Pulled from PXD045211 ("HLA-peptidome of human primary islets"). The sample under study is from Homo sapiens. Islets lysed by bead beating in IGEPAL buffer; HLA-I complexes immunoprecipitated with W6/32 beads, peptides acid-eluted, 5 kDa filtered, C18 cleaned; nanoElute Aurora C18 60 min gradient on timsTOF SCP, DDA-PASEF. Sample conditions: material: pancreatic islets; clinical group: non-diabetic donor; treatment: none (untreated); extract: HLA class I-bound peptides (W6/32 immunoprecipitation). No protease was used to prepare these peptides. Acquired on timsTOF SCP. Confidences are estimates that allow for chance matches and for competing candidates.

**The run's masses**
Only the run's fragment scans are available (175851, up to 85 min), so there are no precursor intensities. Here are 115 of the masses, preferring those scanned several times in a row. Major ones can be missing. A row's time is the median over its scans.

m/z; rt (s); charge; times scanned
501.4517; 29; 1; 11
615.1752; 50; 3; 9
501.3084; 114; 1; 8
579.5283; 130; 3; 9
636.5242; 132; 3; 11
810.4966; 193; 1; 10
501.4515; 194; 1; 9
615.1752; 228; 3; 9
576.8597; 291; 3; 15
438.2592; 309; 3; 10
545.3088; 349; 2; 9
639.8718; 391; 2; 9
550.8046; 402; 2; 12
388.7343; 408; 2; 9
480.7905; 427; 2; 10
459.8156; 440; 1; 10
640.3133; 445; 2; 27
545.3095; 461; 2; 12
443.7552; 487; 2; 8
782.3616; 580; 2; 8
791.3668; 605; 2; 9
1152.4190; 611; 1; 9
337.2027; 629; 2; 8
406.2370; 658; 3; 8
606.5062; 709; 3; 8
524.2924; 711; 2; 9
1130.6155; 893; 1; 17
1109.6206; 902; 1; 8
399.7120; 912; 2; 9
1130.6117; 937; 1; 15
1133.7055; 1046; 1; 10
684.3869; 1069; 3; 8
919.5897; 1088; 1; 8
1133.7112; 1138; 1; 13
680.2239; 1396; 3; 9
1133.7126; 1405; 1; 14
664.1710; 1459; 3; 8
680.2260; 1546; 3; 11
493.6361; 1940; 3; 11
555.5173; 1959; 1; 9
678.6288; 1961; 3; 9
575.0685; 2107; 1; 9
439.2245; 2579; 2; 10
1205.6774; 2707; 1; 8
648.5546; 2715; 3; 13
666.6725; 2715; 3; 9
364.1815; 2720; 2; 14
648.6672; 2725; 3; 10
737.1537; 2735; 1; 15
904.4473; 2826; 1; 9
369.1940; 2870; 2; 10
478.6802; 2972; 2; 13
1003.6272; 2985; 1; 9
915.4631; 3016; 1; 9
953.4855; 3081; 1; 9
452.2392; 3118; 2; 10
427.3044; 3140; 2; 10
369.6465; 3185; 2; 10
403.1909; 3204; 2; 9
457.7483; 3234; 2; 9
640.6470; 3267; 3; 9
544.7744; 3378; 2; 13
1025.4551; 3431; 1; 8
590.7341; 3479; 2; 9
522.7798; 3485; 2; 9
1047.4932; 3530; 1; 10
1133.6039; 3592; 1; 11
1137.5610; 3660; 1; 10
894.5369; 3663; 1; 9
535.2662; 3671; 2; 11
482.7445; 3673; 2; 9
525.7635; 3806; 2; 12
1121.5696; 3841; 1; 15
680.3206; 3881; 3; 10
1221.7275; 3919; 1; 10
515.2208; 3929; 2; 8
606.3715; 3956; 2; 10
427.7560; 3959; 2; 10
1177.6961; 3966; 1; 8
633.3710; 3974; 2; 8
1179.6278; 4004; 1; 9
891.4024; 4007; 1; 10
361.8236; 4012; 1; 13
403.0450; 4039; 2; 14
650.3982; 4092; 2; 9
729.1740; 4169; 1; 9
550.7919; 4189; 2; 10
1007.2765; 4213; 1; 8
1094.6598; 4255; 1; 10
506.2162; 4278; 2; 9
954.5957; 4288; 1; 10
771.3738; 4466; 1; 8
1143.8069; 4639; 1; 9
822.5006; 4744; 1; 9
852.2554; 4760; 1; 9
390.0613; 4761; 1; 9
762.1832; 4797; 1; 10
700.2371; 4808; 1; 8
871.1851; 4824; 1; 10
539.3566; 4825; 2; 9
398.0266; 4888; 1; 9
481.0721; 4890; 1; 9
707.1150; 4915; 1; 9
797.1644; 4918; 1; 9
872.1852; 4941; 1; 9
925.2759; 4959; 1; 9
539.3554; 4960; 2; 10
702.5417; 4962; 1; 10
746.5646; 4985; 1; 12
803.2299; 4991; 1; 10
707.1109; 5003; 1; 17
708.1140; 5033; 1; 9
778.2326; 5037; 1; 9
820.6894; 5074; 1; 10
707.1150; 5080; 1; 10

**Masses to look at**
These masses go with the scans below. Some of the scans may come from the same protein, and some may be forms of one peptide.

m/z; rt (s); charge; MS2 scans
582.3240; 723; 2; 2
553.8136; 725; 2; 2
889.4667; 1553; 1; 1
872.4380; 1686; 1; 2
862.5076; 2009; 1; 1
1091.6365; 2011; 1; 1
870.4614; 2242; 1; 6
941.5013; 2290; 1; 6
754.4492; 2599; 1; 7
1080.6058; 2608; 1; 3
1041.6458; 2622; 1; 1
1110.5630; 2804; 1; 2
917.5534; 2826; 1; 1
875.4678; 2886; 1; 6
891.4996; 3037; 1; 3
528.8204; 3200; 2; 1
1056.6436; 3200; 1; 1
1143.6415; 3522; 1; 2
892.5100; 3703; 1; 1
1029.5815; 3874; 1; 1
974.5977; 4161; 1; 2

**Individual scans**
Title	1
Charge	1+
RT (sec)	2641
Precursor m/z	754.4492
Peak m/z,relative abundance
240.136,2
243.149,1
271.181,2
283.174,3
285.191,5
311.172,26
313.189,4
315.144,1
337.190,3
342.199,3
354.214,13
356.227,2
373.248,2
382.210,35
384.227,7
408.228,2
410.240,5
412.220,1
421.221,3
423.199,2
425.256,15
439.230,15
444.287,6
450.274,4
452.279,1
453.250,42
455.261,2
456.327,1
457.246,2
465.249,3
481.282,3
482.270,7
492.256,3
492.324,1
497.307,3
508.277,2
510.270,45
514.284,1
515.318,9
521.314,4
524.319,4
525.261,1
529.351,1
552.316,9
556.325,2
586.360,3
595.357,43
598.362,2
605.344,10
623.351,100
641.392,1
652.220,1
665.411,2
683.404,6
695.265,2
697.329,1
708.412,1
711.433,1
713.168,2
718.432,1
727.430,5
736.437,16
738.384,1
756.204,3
Sequences that fit:
* APAAAAGLL: 99%
Interpreted peaks: 373.248 [y4], 444.287 [y5 +A], 515.318 [y6 +A], 586.360 [y7 +A], 683.404 [y8 +P], 240.136 [b3 +APA], 311.172 [b4 +A], 382.210 [b5 +A], 453.250 [b6 +A], 510.270 [b7 +G], 623.351 [b8 +L], 492.256 [b7-H2O], 605.344 [b8-H2O], 283.174 [a4], 354.214 [a5], 425.256 [a6], 482.270 [a7], 595.357 [a8], 736.437 [parent-H2O], 313.189 [int. AAGL], 439.230 [int. PAAAAG]

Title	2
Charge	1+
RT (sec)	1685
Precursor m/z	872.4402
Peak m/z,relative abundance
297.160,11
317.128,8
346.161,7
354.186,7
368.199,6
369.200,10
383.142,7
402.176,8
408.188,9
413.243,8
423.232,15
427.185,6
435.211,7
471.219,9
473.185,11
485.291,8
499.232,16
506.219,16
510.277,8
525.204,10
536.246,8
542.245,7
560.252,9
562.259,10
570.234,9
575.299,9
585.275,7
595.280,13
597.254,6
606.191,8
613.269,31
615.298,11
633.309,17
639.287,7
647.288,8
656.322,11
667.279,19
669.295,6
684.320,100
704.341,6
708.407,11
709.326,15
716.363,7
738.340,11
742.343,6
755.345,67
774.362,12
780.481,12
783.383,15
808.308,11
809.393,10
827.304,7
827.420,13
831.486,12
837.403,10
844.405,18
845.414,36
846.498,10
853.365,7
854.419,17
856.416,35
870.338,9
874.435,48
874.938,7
Sequences that fit:
* APAAGMNAAV: 99%
Interpreted peaks: 562.259 [y6], 633.309 [y7 +A], 704.341 [y8 +A], 368.199 [b5], 499.232 [b6 +M], 613.269 [b7 +N], 684.320 [b8 +A], 755.345 [b9 +A], 595.280 [b7-H2O], 667.279 [b8-NH3], 738.340 [b9-NH3], 585.275 [a7], 656.322 [a8], 854.419 [parent-H2O], 297.160 [int. PAAG], 317.128 [int. MNA], 542.245 [int. PAAGMN]

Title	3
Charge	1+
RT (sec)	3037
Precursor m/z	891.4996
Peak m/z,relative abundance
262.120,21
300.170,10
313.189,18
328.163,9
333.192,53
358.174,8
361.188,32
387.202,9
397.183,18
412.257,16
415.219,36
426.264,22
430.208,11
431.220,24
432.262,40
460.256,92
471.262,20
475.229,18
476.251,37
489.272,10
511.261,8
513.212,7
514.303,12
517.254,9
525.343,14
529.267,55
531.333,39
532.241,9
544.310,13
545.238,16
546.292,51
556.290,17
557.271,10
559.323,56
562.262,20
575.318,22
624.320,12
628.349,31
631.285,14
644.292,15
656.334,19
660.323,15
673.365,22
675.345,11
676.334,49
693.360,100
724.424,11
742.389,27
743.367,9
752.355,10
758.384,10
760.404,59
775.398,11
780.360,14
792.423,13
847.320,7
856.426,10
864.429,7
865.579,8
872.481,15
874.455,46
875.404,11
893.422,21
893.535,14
Sequences that fit:
* VVFGGVNSI: 99%
Interpreted peaks: 432.262 [y4], 489.272 [y5 +G], 546.292 [y6 +G], 693.360 [y7 +F], 792.423 [y8 +V], 460.256 [b5], 559.323 [b6 +V], 673.365 [b7 +N], 760.404 [b8 +S], 415.219 [y4-NH3], 471.262 [y5-H2O], 529.267 [y6-NH3], 675.345 [y7-H2O], 676.334 [y7-NH3], 775.398 [y8-NH3], 656.334 [b7-NH3], 742.389 [b8-H2O], 743.367 [b8-NH3], 531.333 [a6], 874.455 [parent-NH3], 262.120 [int. FGG], 328.163 [int. GGVN], 358.174 [int. GVNS], 361.188 [int. VFGG]

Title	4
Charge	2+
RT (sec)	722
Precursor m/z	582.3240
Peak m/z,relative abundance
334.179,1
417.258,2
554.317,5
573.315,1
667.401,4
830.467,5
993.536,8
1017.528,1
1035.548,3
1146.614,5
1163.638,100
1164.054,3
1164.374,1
Sequences that fit:
* GLYYIHRNK: 99%
Interpreted peaks: 417.258 [y3 +RNK], 554.317 [y4 +H], 667.401 [y5 +I], 830.467 [y6 +Y], 993.536 [y7 +Y], 334.179 [b3 +GLY], 1017.528 [b8], 573.315 [parent-H2O++], 1163.638 [parent]

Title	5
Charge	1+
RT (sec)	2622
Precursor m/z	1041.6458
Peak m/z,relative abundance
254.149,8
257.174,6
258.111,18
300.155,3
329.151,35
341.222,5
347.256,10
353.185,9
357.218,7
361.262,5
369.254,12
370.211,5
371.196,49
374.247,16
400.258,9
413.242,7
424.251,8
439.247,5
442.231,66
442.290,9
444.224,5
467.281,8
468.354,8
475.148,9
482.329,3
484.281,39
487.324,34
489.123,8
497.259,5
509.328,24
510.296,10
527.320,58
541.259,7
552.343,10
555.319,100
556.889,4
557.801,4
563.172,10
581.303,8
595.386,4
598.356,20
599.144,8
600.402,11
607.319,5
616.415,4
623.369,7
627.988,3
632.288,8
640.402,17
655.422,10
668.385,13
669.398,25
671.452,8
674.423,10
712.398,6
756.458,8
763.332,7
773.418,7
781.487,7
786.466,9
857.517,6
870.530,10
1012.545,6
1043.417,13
Sequences that fit:
* ALADAILINK: 99%
Interpreted peaks: 374.247 [y3 +INK], 487.324 [y4 +L], 600.402 [y5 +I], 671.452 [y6 +A], 786.466 [y7 +D], 857.517 [y8 +A], 371.196 [b4], 442.231 [b5 +A], 555.319 [b6 +I], 781.487 [b8 +LI], 527.320 [a6], 258.111 [int. ADA], 300.155 [int. LAD], 341.222 [int. LIN], 413.242 [int. DAIL]

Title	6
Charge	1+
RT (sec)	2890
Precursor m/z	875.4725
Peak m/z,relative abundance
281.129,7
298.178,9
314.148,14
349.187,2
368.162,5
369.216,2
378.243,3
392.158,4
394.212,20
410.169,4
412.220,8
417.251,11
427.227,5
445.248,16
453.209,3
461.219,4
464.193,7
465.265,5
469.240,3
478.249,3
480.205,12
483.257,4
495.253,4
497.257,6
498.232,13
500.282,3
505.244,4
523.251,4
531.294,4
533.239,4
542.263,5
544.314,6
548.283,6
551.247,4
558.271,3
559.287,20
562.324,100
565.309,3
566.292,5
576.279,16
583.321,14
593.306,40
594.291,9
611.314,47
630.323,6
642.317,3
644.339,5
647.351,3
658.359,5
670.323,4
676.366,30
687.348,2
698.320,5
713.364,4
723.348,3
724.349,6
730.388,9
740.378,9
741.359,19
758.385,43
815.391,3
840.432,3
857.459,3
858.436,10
Sequences that fit:
* AQNPSLFV: 99%
Interpreted peaks: 378.243 [y3 +LFV], 465.265 [y4 +S], 562.324 [y5 +P], 676.366 [y6 +N], 314.148 [b3 +AQN], 498.232 [b5 +PS], 611.314 [b6 +L], 758.385 [b7 +F], 544.314 [y5-H2O], 658.359 [y6-H2O], 593.306 [b6-H2O], 594.291 [b6-NH3], 740.378 [b7-H2O], 741.359 [b7-NH3], 583.321 [a6], 730.388 [a7], 857.459 [parent-H2O], 858.436 [parent-NH3], 298.178 [int. PSL], 412.220 [int. NPSL], 445.248 [int. PSLF]

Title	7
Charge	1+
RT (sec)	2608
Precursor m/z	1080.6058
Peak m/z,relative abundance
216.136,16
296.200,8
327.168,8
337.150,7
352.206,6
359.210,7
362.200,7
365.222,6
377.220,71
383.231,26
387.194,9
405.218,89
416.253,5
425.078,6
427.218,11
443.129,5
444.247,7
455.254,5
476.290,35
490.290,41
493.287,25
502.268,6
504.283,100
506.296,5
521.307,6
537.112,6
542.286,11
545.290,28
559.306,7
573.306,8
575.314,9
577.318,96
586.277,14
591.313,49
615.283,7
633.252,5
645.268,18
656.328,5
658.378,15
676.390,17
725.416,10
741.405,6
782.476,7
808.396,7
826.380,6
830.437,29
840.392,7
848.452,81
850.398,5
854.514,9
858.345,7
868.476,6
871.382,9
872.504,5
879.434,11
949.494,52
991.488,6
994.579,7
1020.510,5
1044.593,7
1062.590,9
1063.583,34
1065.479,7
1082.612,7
Sequences that fit:
* [Gln->pyro-Glu]-QPPVVSKETL: 99%
Interpreted peaks: 362.200 [y3 +ETL], 490.290 [y4 +K], 577.318 [y5 +S], 676.390 [y6 +V], 872.504 [y8 +PV], 405.218 [b4], 504.283 [b5 +V], 591.313 [b6 +S], 848.452 [b8 +KE], 949.494 [b9 +T], 559.306 [y5-H2O], 658.378 [y6-H2O], 854.514 [y8-H2O], 573.306 [b6-H2O], 830.437 [b8-H2O], 377.220 [a4], 476.290 [a5], 1062.590 [parent-H2O], 1063.583 [parent-NH3], 216.136 [int. SK], 296.200 [int. PVV], 383.231 [int. PVVS], 444.247 [int. VSKE]

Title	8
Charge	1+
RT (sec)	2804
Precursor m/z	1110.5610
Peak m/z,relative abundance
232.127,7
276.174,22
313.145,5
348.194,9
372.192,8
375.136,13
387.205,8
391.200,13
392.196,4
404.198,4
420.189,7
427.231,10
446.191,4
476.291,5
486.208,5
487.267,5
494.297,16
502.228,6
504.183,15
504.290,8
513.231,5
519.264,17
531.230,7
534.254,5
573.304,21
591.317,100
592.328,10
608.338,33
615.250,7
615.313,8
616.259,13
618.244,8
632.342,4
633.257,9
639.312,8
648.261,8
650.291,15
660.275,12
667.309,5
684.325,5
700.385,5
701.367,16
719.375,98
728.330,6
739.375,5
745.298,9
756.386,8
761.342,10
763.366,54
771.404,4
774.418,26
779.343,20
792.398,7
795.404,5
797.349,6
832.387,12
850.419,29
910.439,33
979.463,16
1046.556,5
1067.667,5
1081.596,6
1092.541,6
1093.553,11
Sequences that fit:
* SLFKDQMEL: 99%
Interpreted peaks: 763.366 [y6], 910.439 [y7 +F], 348.194 [b3 +SLF], 476.291 [b4 +K], 591.317 [b5 +D], 719.375 [b6 +Q], 850.419 [b7 +M], 979.463 [b8 +E], 618.244 [y5-NH3], 573.304 [b5-H2O], 701.367 [b6-H2O], 1092.541 [parent-H2O], 276.174 [int. FK], 372.192 [int. KDQ], 375.136 [int. DQM], 391.200 [int. FKD], 504.183 [int. DQME], 504.290 [int. LFKD], 519.264 [int. FKDQ], 592.328 [b5 isotope]

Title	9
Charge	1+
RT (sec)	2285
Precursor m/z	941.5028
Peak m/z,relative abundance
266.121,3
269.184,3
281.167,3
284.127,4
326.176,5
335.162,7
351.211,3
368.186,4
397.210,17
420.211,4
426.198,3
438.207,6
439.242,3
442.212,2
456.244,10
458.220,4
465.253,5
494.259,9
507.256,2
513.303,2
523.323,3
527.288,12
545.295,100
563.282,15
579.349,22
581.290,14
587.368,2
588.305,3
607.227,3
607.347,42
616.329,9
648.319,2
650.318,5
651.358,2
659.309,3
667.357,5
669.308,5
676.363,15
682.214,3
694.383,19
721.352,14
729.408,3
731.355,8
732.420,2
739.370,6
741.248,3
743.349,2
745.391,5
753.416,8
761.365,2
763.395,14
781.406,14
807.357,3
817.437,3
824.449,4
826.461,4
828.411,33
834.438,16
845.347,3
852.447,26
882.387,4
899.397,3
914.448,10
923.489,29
Sequences that fit:
* IPDAPLSSAA: 99%
Interpreted peaks: 335.162 [y4], 545.295 [y6 +PL], 616.329 [y7 +A], 731.355 [y8 +D], 828.411 [y9 +P], 326.176 [b3 +IPD], 397.210 [b4 +A], 494.259 [b5 +P], 607.347 [b6 +L], 694.383 [b7 +S], 781.406 [b8 +S], 852.447 [b9 +A], 527.288 [y6-H2O], 676.363 [b7-H2O], 763.395 [b8-H2O], 834.438 [b9-H2O], 579.349 [a6], 753.416 [a8], 824.449 [a9], 923.489 [parent-H2O], 284.127 [int. PDA], 456.244 [int. PLSSA], 581.290 [int. PDAPLS]

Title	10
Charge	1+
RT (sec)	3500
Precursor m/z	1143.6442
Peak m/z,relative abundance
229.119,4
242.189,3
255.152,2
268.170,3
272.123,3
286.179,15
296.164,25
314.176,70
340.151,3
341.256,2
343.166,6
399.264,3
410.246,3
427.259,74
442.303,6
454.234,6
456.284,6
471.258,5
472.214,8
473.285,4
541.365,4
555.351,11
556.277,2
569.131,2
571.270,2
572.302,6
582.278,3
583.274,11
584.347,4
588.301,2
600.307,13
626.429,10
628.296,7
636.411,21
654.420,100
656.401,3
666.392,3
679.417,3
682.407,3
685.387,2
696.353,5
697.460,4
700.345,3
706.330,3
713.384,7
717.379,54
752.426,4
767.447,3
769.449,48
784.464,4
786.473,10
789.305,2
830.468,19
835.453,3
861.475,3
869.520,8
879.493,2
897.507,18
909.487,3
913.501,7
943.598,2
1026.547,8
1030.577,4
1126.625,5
Sequences that fit:
* [Acetyl]-ASLLKVDQEV: 99%
Interpreted peaks: 717.379 [y6], 830.468 [y7 +L], 1030.577 [y9 +SL], 314.176 [b3 +[Acetyl]-ASL], 427.259 [b4 +L], 555.351 [b5 +K], 654.420 [b6 +V], 769.449 [b7 +D], 897.507 [b8 +Q], 1026.547 [b9 +E], 229.119 [y2-H2O], 571.270 [y5-H2O], 700.345 [y6-NH3], 636.411 [b6-H2O], 752.426 [b7-NH3], 879.493 [b8-H2O], 286.179 [a3], 399.264 [a4], 626.429 [a6], 869.520 [a8], 242.189 [int. LK], 341.256 [int. LKV], 343.166 [int. VDQ], 442.303 [int. SLLK], 456.284 [int. LKVD], 471.258 [int. KVDQ]

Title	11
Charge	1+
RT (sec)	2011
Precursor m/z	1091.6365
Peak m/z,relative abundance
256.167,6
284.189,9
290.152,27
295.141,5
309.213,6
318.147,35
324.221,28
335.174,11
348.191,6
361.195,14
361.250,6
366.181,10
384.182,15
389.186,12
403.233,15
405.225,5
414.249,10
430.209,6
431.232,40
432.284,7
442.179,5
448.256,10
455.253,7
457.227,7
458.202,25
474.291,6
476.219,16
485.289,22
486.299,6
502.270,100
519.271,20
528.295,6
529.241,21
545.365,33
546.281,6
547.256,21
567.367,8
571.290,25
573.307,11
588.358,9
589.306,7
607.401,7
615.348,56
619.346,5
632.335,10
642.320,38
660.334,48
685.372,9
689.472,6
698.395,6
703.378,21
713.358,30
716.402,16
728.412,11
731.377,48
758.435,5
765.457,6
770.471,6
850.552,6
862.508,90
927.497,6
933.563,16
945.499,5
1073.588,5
Sequences that fit:
* ASAPGYLAITK: 90%
Interpreted peaks: 361.250 [y3 +ITK], 432.284 [y4 +A], 545.365 [y5 +L], 765.457 [y7 +GY], 862.508 [y8 +P], 933.563 [y9 +A], 384.182 [b5], 547.256 [b6 +Y], 660.334 [b7 +L], 731.377 [b8 +A], 945.499 [b10 +IT], 366.181 [b5-H2O], 529.241 [b6-H2O], 642.320 [b7-H2O], 713.358 [b8-H2O], 927.497 [b10-H2O], 632.335 [a7], 703.378 [a8], 1073.588 [parent-H2O], 318.147 [int. PGY], 348.191 [int. YLA], 389.186 [int. APGY], 431.232 [int. PGYL], 502.270 [int. PGYLA], 615.348 [int. PGYLAI]

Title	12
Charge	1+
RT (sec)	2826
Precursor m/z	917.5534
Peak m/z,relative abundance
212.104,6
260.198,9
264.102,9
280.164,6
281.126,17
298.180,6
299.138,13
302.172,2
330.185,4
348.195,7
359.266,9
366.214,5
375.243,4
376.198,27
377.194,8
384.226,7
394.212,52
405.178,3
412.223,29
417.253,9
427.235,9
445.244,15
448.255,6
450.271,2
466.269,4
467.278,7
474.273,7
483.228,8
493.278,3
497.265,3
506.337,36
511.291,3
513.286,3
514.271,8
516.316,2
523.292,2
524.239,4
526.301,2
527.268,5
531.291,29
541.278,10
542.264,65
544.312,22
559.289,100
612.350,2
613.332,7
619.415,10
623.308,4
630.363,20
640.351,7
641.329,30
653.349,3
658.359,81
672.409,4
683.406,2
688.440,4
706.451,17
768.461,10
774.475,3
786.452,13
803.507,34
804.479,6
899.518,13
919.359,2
Sequences that fit:
* NPSLFVKI: 99%
Interpreted peaks: 260.198 [y2 +KI], 359.266 [y3 +V], 506.337 [y4 +F], 619.415 [y5 +L], 706.451 [y6 +S], 803.507 [y7 +P], 212.104 [b2 +NP], 299.138 [b3 +S], 412.223 [b4 +L], 559.289 [b5 +F], 658.359 [b6 +V], 786.452 [b7 +K], 688.440 [y6-H2O], 394.212 [b4-H2O], 541.278 [b5-H2O], 542.264 [b5-NH3], 640.351 [b6-H2O], 641.329 [b6-NH3], 384.226 [a4], 531.291 [a5], 630.363 [a6], 280.164 [int. PSL-H2O], 298.180 [int. PSL], 330.185 [int. SLF-H2O], 348.195 [int. SLF], 375.243 [int. FVK], 445.244 [int. PSLF], 544.312 [int. PSLFV], 672.409 [int. PSLFVK]

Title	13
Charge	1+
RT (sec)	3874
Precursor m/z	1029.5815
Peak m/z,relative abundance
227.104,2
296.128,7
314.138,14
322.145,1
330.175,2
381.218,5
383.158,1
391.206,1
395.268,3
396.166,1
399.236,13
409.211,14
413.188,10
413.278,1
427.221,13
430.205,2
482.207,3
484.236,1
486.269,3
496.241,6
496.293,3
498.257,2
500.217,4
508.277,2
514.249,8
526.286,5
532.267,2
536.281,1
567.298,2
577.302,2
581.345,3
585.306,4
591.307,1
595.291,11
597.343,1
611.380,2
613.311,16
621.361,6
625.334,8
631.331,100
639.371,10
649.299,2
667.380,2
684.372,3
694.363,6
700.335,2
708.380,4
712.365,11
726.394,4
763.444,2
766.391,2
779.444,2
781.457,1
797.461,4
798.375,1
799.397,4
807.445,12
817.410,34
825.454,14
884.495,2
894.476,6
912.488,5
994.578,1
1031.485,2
Sequences that fit:
* VLWPESISV: 99%
Interpreted peaks: 631.331 [y6], 817.410 [y7 +W], 399.236 [b3 +VLW], 496.293 [b4 +P], 625.334 [b5 +E], 712.365 [b6 +S], 825.454 [b7 +I], 912.488 [b8 +S], 613.311 [y6-H2O], 799.397 [y7-H2O], 694.363 [b6-H2O], 807.445 [b7-H2O], 894.476 [b8-H2O], 597.343 [a5], 684.372 [a6], 797.461 [a7], 884.495 [a8], 227.104 [int. PE], 296.128 [int. PES-H2O], 314.138 [int. PES], 413.188 [int. WPE], 427.221 [int. PESI], 500.217 [int. WPES], 514.249 [int. PESIS]

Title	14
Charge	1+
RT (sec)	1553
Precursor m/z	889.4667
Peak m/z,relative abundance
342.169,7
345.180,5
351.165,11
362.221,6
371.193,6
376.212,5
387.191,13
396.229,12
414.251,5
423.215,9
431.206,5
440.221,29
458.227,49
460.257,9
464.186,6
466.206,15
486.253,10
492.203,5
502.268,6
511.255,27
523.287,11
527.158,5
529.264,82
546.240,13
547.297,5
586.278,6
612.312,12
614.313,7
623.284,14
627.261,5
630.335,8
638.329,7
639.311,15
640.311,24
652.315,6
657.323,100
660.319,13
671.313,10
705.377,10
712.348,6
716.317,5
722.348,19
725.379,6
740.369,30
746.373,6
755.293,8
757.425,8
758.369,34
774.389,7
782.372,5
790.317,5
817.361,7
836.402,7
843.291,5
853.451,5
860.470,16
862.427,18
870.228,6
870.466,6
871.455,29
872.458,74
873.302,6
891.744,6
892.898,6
Sequences that fit:
* SPTTAAQTL: 85%
* LEQSAQTL: 10%
Interpreted peaks under the best match: 705.377 [y7], 387.191 [b4], 458.227 [b5 +A], 529.264 [b6 +A], 657.323 [b7 +Q], 758.369 [b8 +T], 486.253 [y5-NH3], 440.221 [b5-H2O], 511.255 [b6-H2O], 639.311 [b7-H2O], 740.369 [b8-H2O], 871.455 [parent-H2O], 345.180 [int. TTAA], 371.193 [int. PTTA]

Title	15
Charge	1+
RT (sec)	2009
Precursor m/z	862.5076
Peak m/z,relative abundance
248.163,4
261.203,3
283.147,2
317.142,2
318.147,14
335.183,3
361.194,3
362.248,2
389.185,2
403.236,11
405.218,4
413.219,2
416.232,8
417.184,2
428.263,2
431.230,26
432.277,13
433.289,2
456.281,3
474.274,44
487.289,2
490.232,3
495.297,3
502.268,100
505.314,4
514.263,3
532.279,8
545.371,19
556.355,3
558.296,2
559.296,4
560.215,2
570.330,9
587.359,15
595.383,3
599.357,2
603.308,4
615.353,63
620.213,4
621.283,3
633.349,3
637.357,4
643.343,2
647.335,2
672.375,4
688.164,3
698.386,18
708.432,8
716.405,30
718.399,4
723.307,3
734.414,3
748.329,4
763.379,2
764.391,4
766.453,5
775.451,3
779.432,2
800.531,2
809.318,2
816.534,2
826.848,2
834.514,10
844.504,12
Sequences that fit:
* PGYLAITK: 99%
Interpreted peaks: 248.163 [y2 +TK], 432.277 [y4 +AI], 545.371 [y5 +L], 708.432 [y6 +Y], 318.147 [b3 +PGY], 431.230 [b4 +L], 502.268 [b5 +A], 615.353 [b6 +I], 716.405 [b7 +T], 413.219 [b4-H2O], 698.386 [b7-H2O], 403.236 [a4], 474.274 [a5], 587.359 [a6], 844.504 [parent-H2O], 405.218 [int. GYLA]

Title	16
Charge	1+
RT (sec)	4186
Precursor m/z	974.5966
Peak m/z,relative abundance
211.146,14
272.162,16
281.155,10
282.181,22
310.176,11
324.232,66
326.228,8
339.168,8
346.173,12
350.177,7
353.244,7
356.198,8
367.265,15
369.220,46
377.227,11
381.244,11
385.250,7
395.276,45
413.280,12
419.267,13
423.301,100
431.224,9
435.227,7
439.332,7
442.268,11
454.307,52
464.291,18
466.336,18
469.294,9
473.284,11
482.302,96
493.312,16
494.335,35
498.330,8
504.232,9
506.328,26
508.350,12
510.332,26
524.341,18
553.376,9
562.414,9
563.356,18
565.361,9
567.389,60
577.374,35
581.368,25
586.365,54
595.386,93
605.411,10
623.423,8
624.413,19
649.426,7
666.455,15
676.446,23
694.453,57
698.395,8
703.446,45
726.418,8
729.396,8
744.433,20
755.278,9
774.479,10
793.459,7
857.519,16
Sequences that fit:
* SLAPIIVYV: 99%
Interpreted peaks: 281.155 [y2 +YV], 493.312 [y4 +IV], 703.446 [y6 +PI], 774.479 [y7 +A], 272.162 [b3 +SLA], 369.220 [b4 +P], 482.302 [b5 +I], 595.386 [b6 +I], 694.453 [b7 +V], 857.519 [b8 +Y], 464.291 [b5-H2O], 577.374 [b6-H2O], 676.446 [b7-H2O], 454.307 [a5], 567.389 [a6], 666.455 [a7], 282.181 [int. LAP], 324.232 [int. PII], 423.301 [int. PIIV], 586.365 [int. PIIVY]

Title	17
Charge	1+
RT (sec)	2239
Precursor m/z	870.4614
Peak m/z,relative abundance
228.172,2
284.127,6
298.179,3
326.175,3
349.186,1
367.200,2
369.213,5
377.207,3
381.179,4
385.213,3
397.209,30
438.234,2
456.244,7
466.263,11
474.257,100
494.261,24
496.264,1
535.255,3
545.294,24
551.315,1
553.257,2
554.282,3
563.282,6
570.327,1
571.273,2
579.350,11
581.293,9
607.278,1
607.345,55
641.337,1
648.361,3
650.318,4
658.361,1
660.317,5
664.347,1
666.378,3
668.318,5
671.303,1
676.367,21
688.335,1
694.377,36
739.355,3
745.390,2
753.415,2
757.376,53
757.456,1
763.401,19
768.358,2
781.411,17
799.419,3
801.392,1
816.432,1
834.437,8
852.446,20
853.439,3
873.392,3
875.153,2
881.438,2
Compared with scan 9, the neutral mass is about 71.04 Da lighter. The peaks in common include that scan's b3, b4, b5, b6, b7 and b8. Shifted by that mass: scan 9's y6 to 474.257 (y5 here), y7 to 545.294 (y6 here), y8 to 660.317 (y7 here), y9 to 757.376 (y8 here).
Sequences that fit:
* IPDAPLSSA: 98%
Interpreted peaks: 377.207 [y4], 474.257 [y5 +P], 545.294 [y6 +A], 660.317 [y7 +D], 757.376 [y8 +P], 326.175 [b3 +IPD], 397.209 [b4 +A], 494.261 [b5 +P], 607.345 [b6 +L], 694.377 [b7 +S], 781.411 [b8 +S], 456.244 [y5-H2O], 739.355 [y8-H2O], 676.367 [b7-H2O], 763.401 [b8-H2O], 298.179 [a3], 369.213 [a4], 466.263 [a5], 579.350 [a6], 666.378 [a7], 753.415 [a8], 852.446 [parent-H2O], 853.439 [parent-NH3], 284.127 [int. PDA], 381.179 [int. PDAP], 385.213 [int. PLSS], 581.293 [int. PDAPLS]

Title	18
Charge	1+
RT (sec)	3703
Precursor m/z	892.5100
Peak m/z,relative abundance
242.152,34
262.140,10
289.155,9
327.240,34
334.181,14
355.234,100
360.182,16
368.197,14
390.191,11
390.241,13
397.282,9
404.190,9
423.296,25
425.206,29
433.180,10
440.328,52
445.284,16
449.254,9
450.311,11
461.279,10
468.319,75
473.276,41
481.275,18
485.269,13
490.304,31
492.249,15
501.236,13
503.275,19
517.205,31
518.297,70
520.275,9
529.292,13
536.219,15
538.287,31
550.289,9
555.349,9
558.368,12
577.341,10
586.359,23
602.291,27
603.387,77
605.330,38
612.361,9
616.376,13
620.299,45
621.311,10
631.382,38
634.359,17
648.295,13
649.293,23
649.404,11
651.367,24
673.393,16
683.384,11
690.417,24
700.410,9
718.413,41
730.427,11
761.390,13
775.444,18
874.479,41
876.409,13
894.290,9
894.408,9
Sequences that fit:
* GLALLYSGV: 99%
Interpreted peaks: 262.140 [y3 +SGV], 425.206 [y4 +Y], 538.287 [y5 +L], 651.367 [y6 +L], 242.152 [b3 +GLA], 355.234 [b4 +L], 468.319 [b5 +L], 631.382 [b6 +Y], 718.413 [b7 +S], 520.275 [y5-H2O], 450.311 [b5-H2O], 700.410 [b7-H2O], 327.240 [a4], 440.328 [a5], 603.387 [a6], 690.417 [a7], 390.241 [int. LLY], 461.279 [int. ALLY]

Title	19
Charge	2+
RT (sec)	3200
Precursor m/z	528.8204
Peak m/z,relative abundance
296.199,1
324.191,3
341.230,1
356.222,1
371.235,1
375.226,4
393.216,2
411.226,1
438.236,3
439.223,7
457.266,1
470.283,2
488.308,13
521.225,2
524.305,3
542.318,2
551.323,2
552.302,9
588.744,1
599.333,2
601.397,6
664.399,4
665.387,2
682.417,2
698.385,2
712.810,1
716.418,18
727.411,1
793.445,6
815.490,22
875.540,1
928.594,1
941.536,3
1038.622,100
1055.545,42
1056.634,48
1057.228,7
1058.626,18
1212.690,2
Sequences that fit:
* QLVDIIEKV: 99%
Interpreted peaks: 375.226 [y3 +EKV], 488.308 [y4 +I], 601.397 [y5 +I], 716.418 [y6 +D], 815.490 [y7 +V], 682.417 [b6], 470.283 [b8++ +EK], 324.191 [b3-NH3], 438.236 [b4-H2O], 439.223 [b4-NH3], 551.323 [b5-H2O], 552.302 [b5-NH3], 664.399 [b6-H2O], 665.387 [b6-NH3], 793.445 [b7-H2O], 1056.634 [parent], 356.222 [int. IIE], 371.235 [int. IEK]

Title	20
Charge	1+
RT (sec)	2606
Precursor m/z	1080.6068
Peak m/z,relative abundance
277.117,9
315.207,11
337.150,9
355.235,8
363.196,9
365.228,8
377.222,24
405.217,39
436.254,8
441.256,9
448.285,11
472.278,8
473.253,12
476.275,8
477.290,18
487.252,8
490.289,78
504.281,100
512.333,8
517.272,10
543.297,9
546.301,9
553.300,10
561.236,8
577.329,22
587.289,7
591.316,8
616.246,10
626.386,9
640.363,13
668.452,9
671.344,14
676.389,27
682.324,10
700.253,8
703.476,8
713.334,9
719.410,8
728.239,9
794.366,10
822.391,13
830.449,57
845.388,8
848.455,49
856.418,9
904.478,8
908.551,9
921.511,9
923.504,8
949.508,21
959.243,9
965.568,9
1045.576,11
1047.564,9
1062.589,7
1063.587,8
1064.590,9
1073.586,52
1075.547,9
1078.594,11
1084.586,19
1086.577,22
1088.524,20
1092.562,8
Same precursor as scan 7 and at about the same time. Shared peaks include scan 7's b4, b5, b6, b8, b9, y4, y5 and y6.
Sequences that fit:
* [Gln->pyro-Glu]-QPPVVSKETL: 99%
Interpreted peaks: 490.289 [y4], 577.329 [y5 +S], 676.389 [y6 +V], 405.217 [b4], 504.281 [b5 +V], 591.316 [b6 +S], 719.410 [b7 +K], 848.455 [b8 +E], 949.508 [b9 +T], 472.278 [y4-H2O], 487.252 [b5-NH3], 830.449 [b8-H2O], 377.222 [a4], 921.511 [a9], 1062.589 [parent-H2O], 315.207 [int. VSK], 640.363 [int. PVVSKE], 1063.587 [parent-H2O isotope], 1064.590 [parent-H2O 2nd isotope]

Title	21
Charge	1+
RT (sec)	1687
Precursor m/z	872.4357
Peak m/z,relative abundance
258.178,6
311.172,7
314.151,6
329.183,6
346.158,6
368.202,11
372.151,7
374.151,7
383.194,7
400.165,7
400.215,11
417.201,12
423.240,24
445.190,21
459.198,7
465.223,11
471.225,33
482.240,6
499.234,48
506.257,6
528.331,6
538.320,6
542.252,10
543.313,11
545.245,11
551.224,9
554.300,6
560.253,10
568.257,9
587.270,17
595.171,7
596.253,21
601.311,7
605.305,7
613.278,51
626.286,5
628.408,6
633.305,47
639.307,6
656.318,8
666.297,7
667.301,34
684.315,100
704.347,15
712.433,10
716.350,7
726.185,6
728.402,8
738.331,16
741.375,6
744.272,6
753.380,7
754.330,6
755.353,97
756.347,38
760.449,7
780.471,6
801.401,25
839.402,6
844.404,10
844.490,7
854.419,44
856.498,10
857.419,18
Same precursor as scan 2 and at about the same time. The peaks in common include that scan's b6, b7, b8, b9, y7 and y8.
Sequences that fit:
* APAAGMNAAV: 99%
Interpreted peaks: 633.305 [y7], 704.347 [y8 +A], 801.401 [y9 +P], 311.172 [b4], 499.234 [b6 +GM], 613.278 [b7 +N], 684.315 [b8 +A], 755.353 [b9 +A], 545.245 [y6-NH3], 596.253 [b7-NH3], 738.331 [b9-NH3], 656.318 [a8], 854.419 [parent-H2O], 374.151 [int. AGMN], 756.347 [b9 isotope]

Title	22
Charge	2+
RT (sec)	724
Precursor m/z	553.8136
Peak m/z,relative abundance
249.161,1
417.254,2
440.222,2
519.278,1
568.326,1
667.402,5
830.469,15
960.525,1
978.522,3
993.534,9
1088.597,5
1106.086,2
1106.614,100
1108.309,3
Compared with scan 4, this peptide measures about 57.02 Da lighter. Shared peaks include scan 4's y3, y5, y6 and y7. Shifted by that mass: scan 4's b8 to 960.525 (b7 here).
Sequences that fit:
* LYYIHRNK: 95%
Interpreted peaks: 417.254 [y3 +RNK], 667.402 [y5 +IH], 830.469 [y6 +Y], 993.534 [y7 +Y], 440.222 [b3 +LYY], 960.525 [b7], 249.161 [a2], 1106.614 [parent]

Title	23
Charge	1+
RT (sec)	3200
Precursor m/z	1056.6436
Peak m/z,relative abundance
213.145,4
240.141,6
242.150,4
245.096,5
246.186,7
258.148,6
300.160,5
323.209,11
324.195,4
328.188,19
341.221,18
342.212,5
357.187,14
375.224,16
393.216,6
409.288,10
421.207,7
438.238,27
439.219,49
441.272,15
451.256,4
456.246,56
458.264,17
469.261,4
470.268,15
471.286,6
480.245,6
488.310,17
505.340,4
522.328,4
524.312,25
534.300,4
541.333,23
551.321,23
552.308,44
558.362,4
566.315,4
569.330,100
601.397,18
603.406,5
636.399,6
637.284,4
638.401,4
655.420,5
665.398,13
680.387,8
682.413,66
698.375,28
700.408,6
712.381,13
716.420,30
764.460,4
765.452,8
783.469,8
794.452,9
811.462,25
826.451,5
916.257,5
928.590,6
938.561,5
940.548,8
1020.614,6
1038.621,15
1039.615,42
The same neutral mass as scan 19, in a different charge state and at about the same time. Shared peaks include scan 19's b6, y3, y4, y5 and y6.
Sequences that fit:
* QLVDIIEKV: 99%
Interpreted peaks: 246.186 [y2 +KV], 375.224 [y3 +E], 488.310 [y4 +I], 601.397 [y5 +I], 716.420 [y6 +D], 928.590 [y8 +LV], 242.150 [b2 +QL], 341.221 [b3 +V], 456.246 [b4 +D], 569.330 [b5 +I], 682.413 [b6 +I], 811.462 [b7 +E], 471.286 [y4-NH3], 438.238 [b4-H2O], 439.219 [b4-NH3], 551.321 [b5-H2O], 552.308 [b5-NH3], 665.398 [b6-NH3], 541.333 [a5], 783.469 [a7], 1038.621 [parent-H2O], 1039.615 [parent-NH3], 258.148 [int. EK], 328.188 [int. LVD], 441.272 [int. LVDI]

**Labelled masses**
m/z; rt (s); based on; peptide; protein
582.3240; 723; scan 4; GLYYIHRNK; CDK9
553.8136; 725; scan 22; LYYIHRNK; CDK9
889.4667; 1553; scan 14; SPTTAAQTL; IPO8 (or a close relative)
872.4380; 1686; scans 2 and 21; APAAGMNAAV; PFKP (or a close relative)
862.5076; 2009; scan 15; PGYLAITK; CPE
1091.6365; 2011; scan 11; ASAPGYLAITK; CPE
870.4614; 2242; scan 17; IPDAPLSSA; FAM3B
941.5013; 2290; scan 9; IPDAPLSSAA; FAM3B
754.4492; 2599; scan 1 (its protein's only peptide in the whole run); APAAAAGLL; MAP3K1 (rests on one peptide)
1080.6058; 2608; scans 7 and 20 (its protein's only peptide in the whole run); [Gln->pyro-Glu]-QPPVVSKETL; RNF10 (rests on one peptide)
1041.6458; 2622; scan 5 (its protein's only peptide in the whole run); ALADAILINK; ZNG1A (or a close relative) (rests on one peptide)
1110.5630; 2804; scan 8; SLFKDQMEL; IPO8
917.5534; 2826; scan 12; NPSLFVKI; ATP6V0B
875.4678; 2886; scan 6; AQNPSLFV; ATP6V0B
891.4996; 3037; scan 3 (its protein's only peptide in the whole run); VVFGGVNSI; ZNF687 (rests on one peptide)
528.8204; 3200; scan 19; QLVDIIEKV; PSME3
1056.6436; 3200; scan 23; QLVDIIEKV; PSME3
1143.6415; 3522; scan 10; [Acetyl]-ASLLKVDQEV; PSME3
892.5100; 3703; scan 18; GLALLYSGV; ATP6V0B
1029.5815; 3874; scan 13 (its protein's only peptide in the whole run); VLWPESISV; IL4R (rests on one peptide)
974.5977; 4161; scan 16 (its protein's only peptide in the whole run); SLAPIIVYV; CACNB2 (rests on one peptide)

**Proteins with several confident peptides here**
- Scans 4 and 22: 2 peptides of Cyclin-dependent kinase 9 (CDK9, P50750). These scans cover residues 136-144 of its 372 residues.
- Scans 6, 12 and 18: 3 peptides of V-type proton ATPase 21 kDa proteolipid subunit c'' (ATP6V0B, Q99437). These scans cover residues 3-11 and 167-176 of its 205 residues.
- Scans 8 and 14: 2 peptides of Importin-8 (IPO8, O15397). These scans cover residues 389-397 and 448-456 of its 1037 residues. 1 of the peptides could also come from a close relative.
- Scans 9 and 17: 2 peptides of Protein FAM3B (FAM3B, P58499). These scans cover residues 32-41 of its 235 residues.
- Scans 10, 19 and 23: 2 peptides of Proteasome activator complex subunit 3 (PSME3, P61289). These scans cover residues 2-11 and 114-122 of its 254 residues.
- Scans 11 and 15: 2 peptides of Carboxypeptidase E (CPE, P16870). These scans cover residues 423-433 of its 476 residues.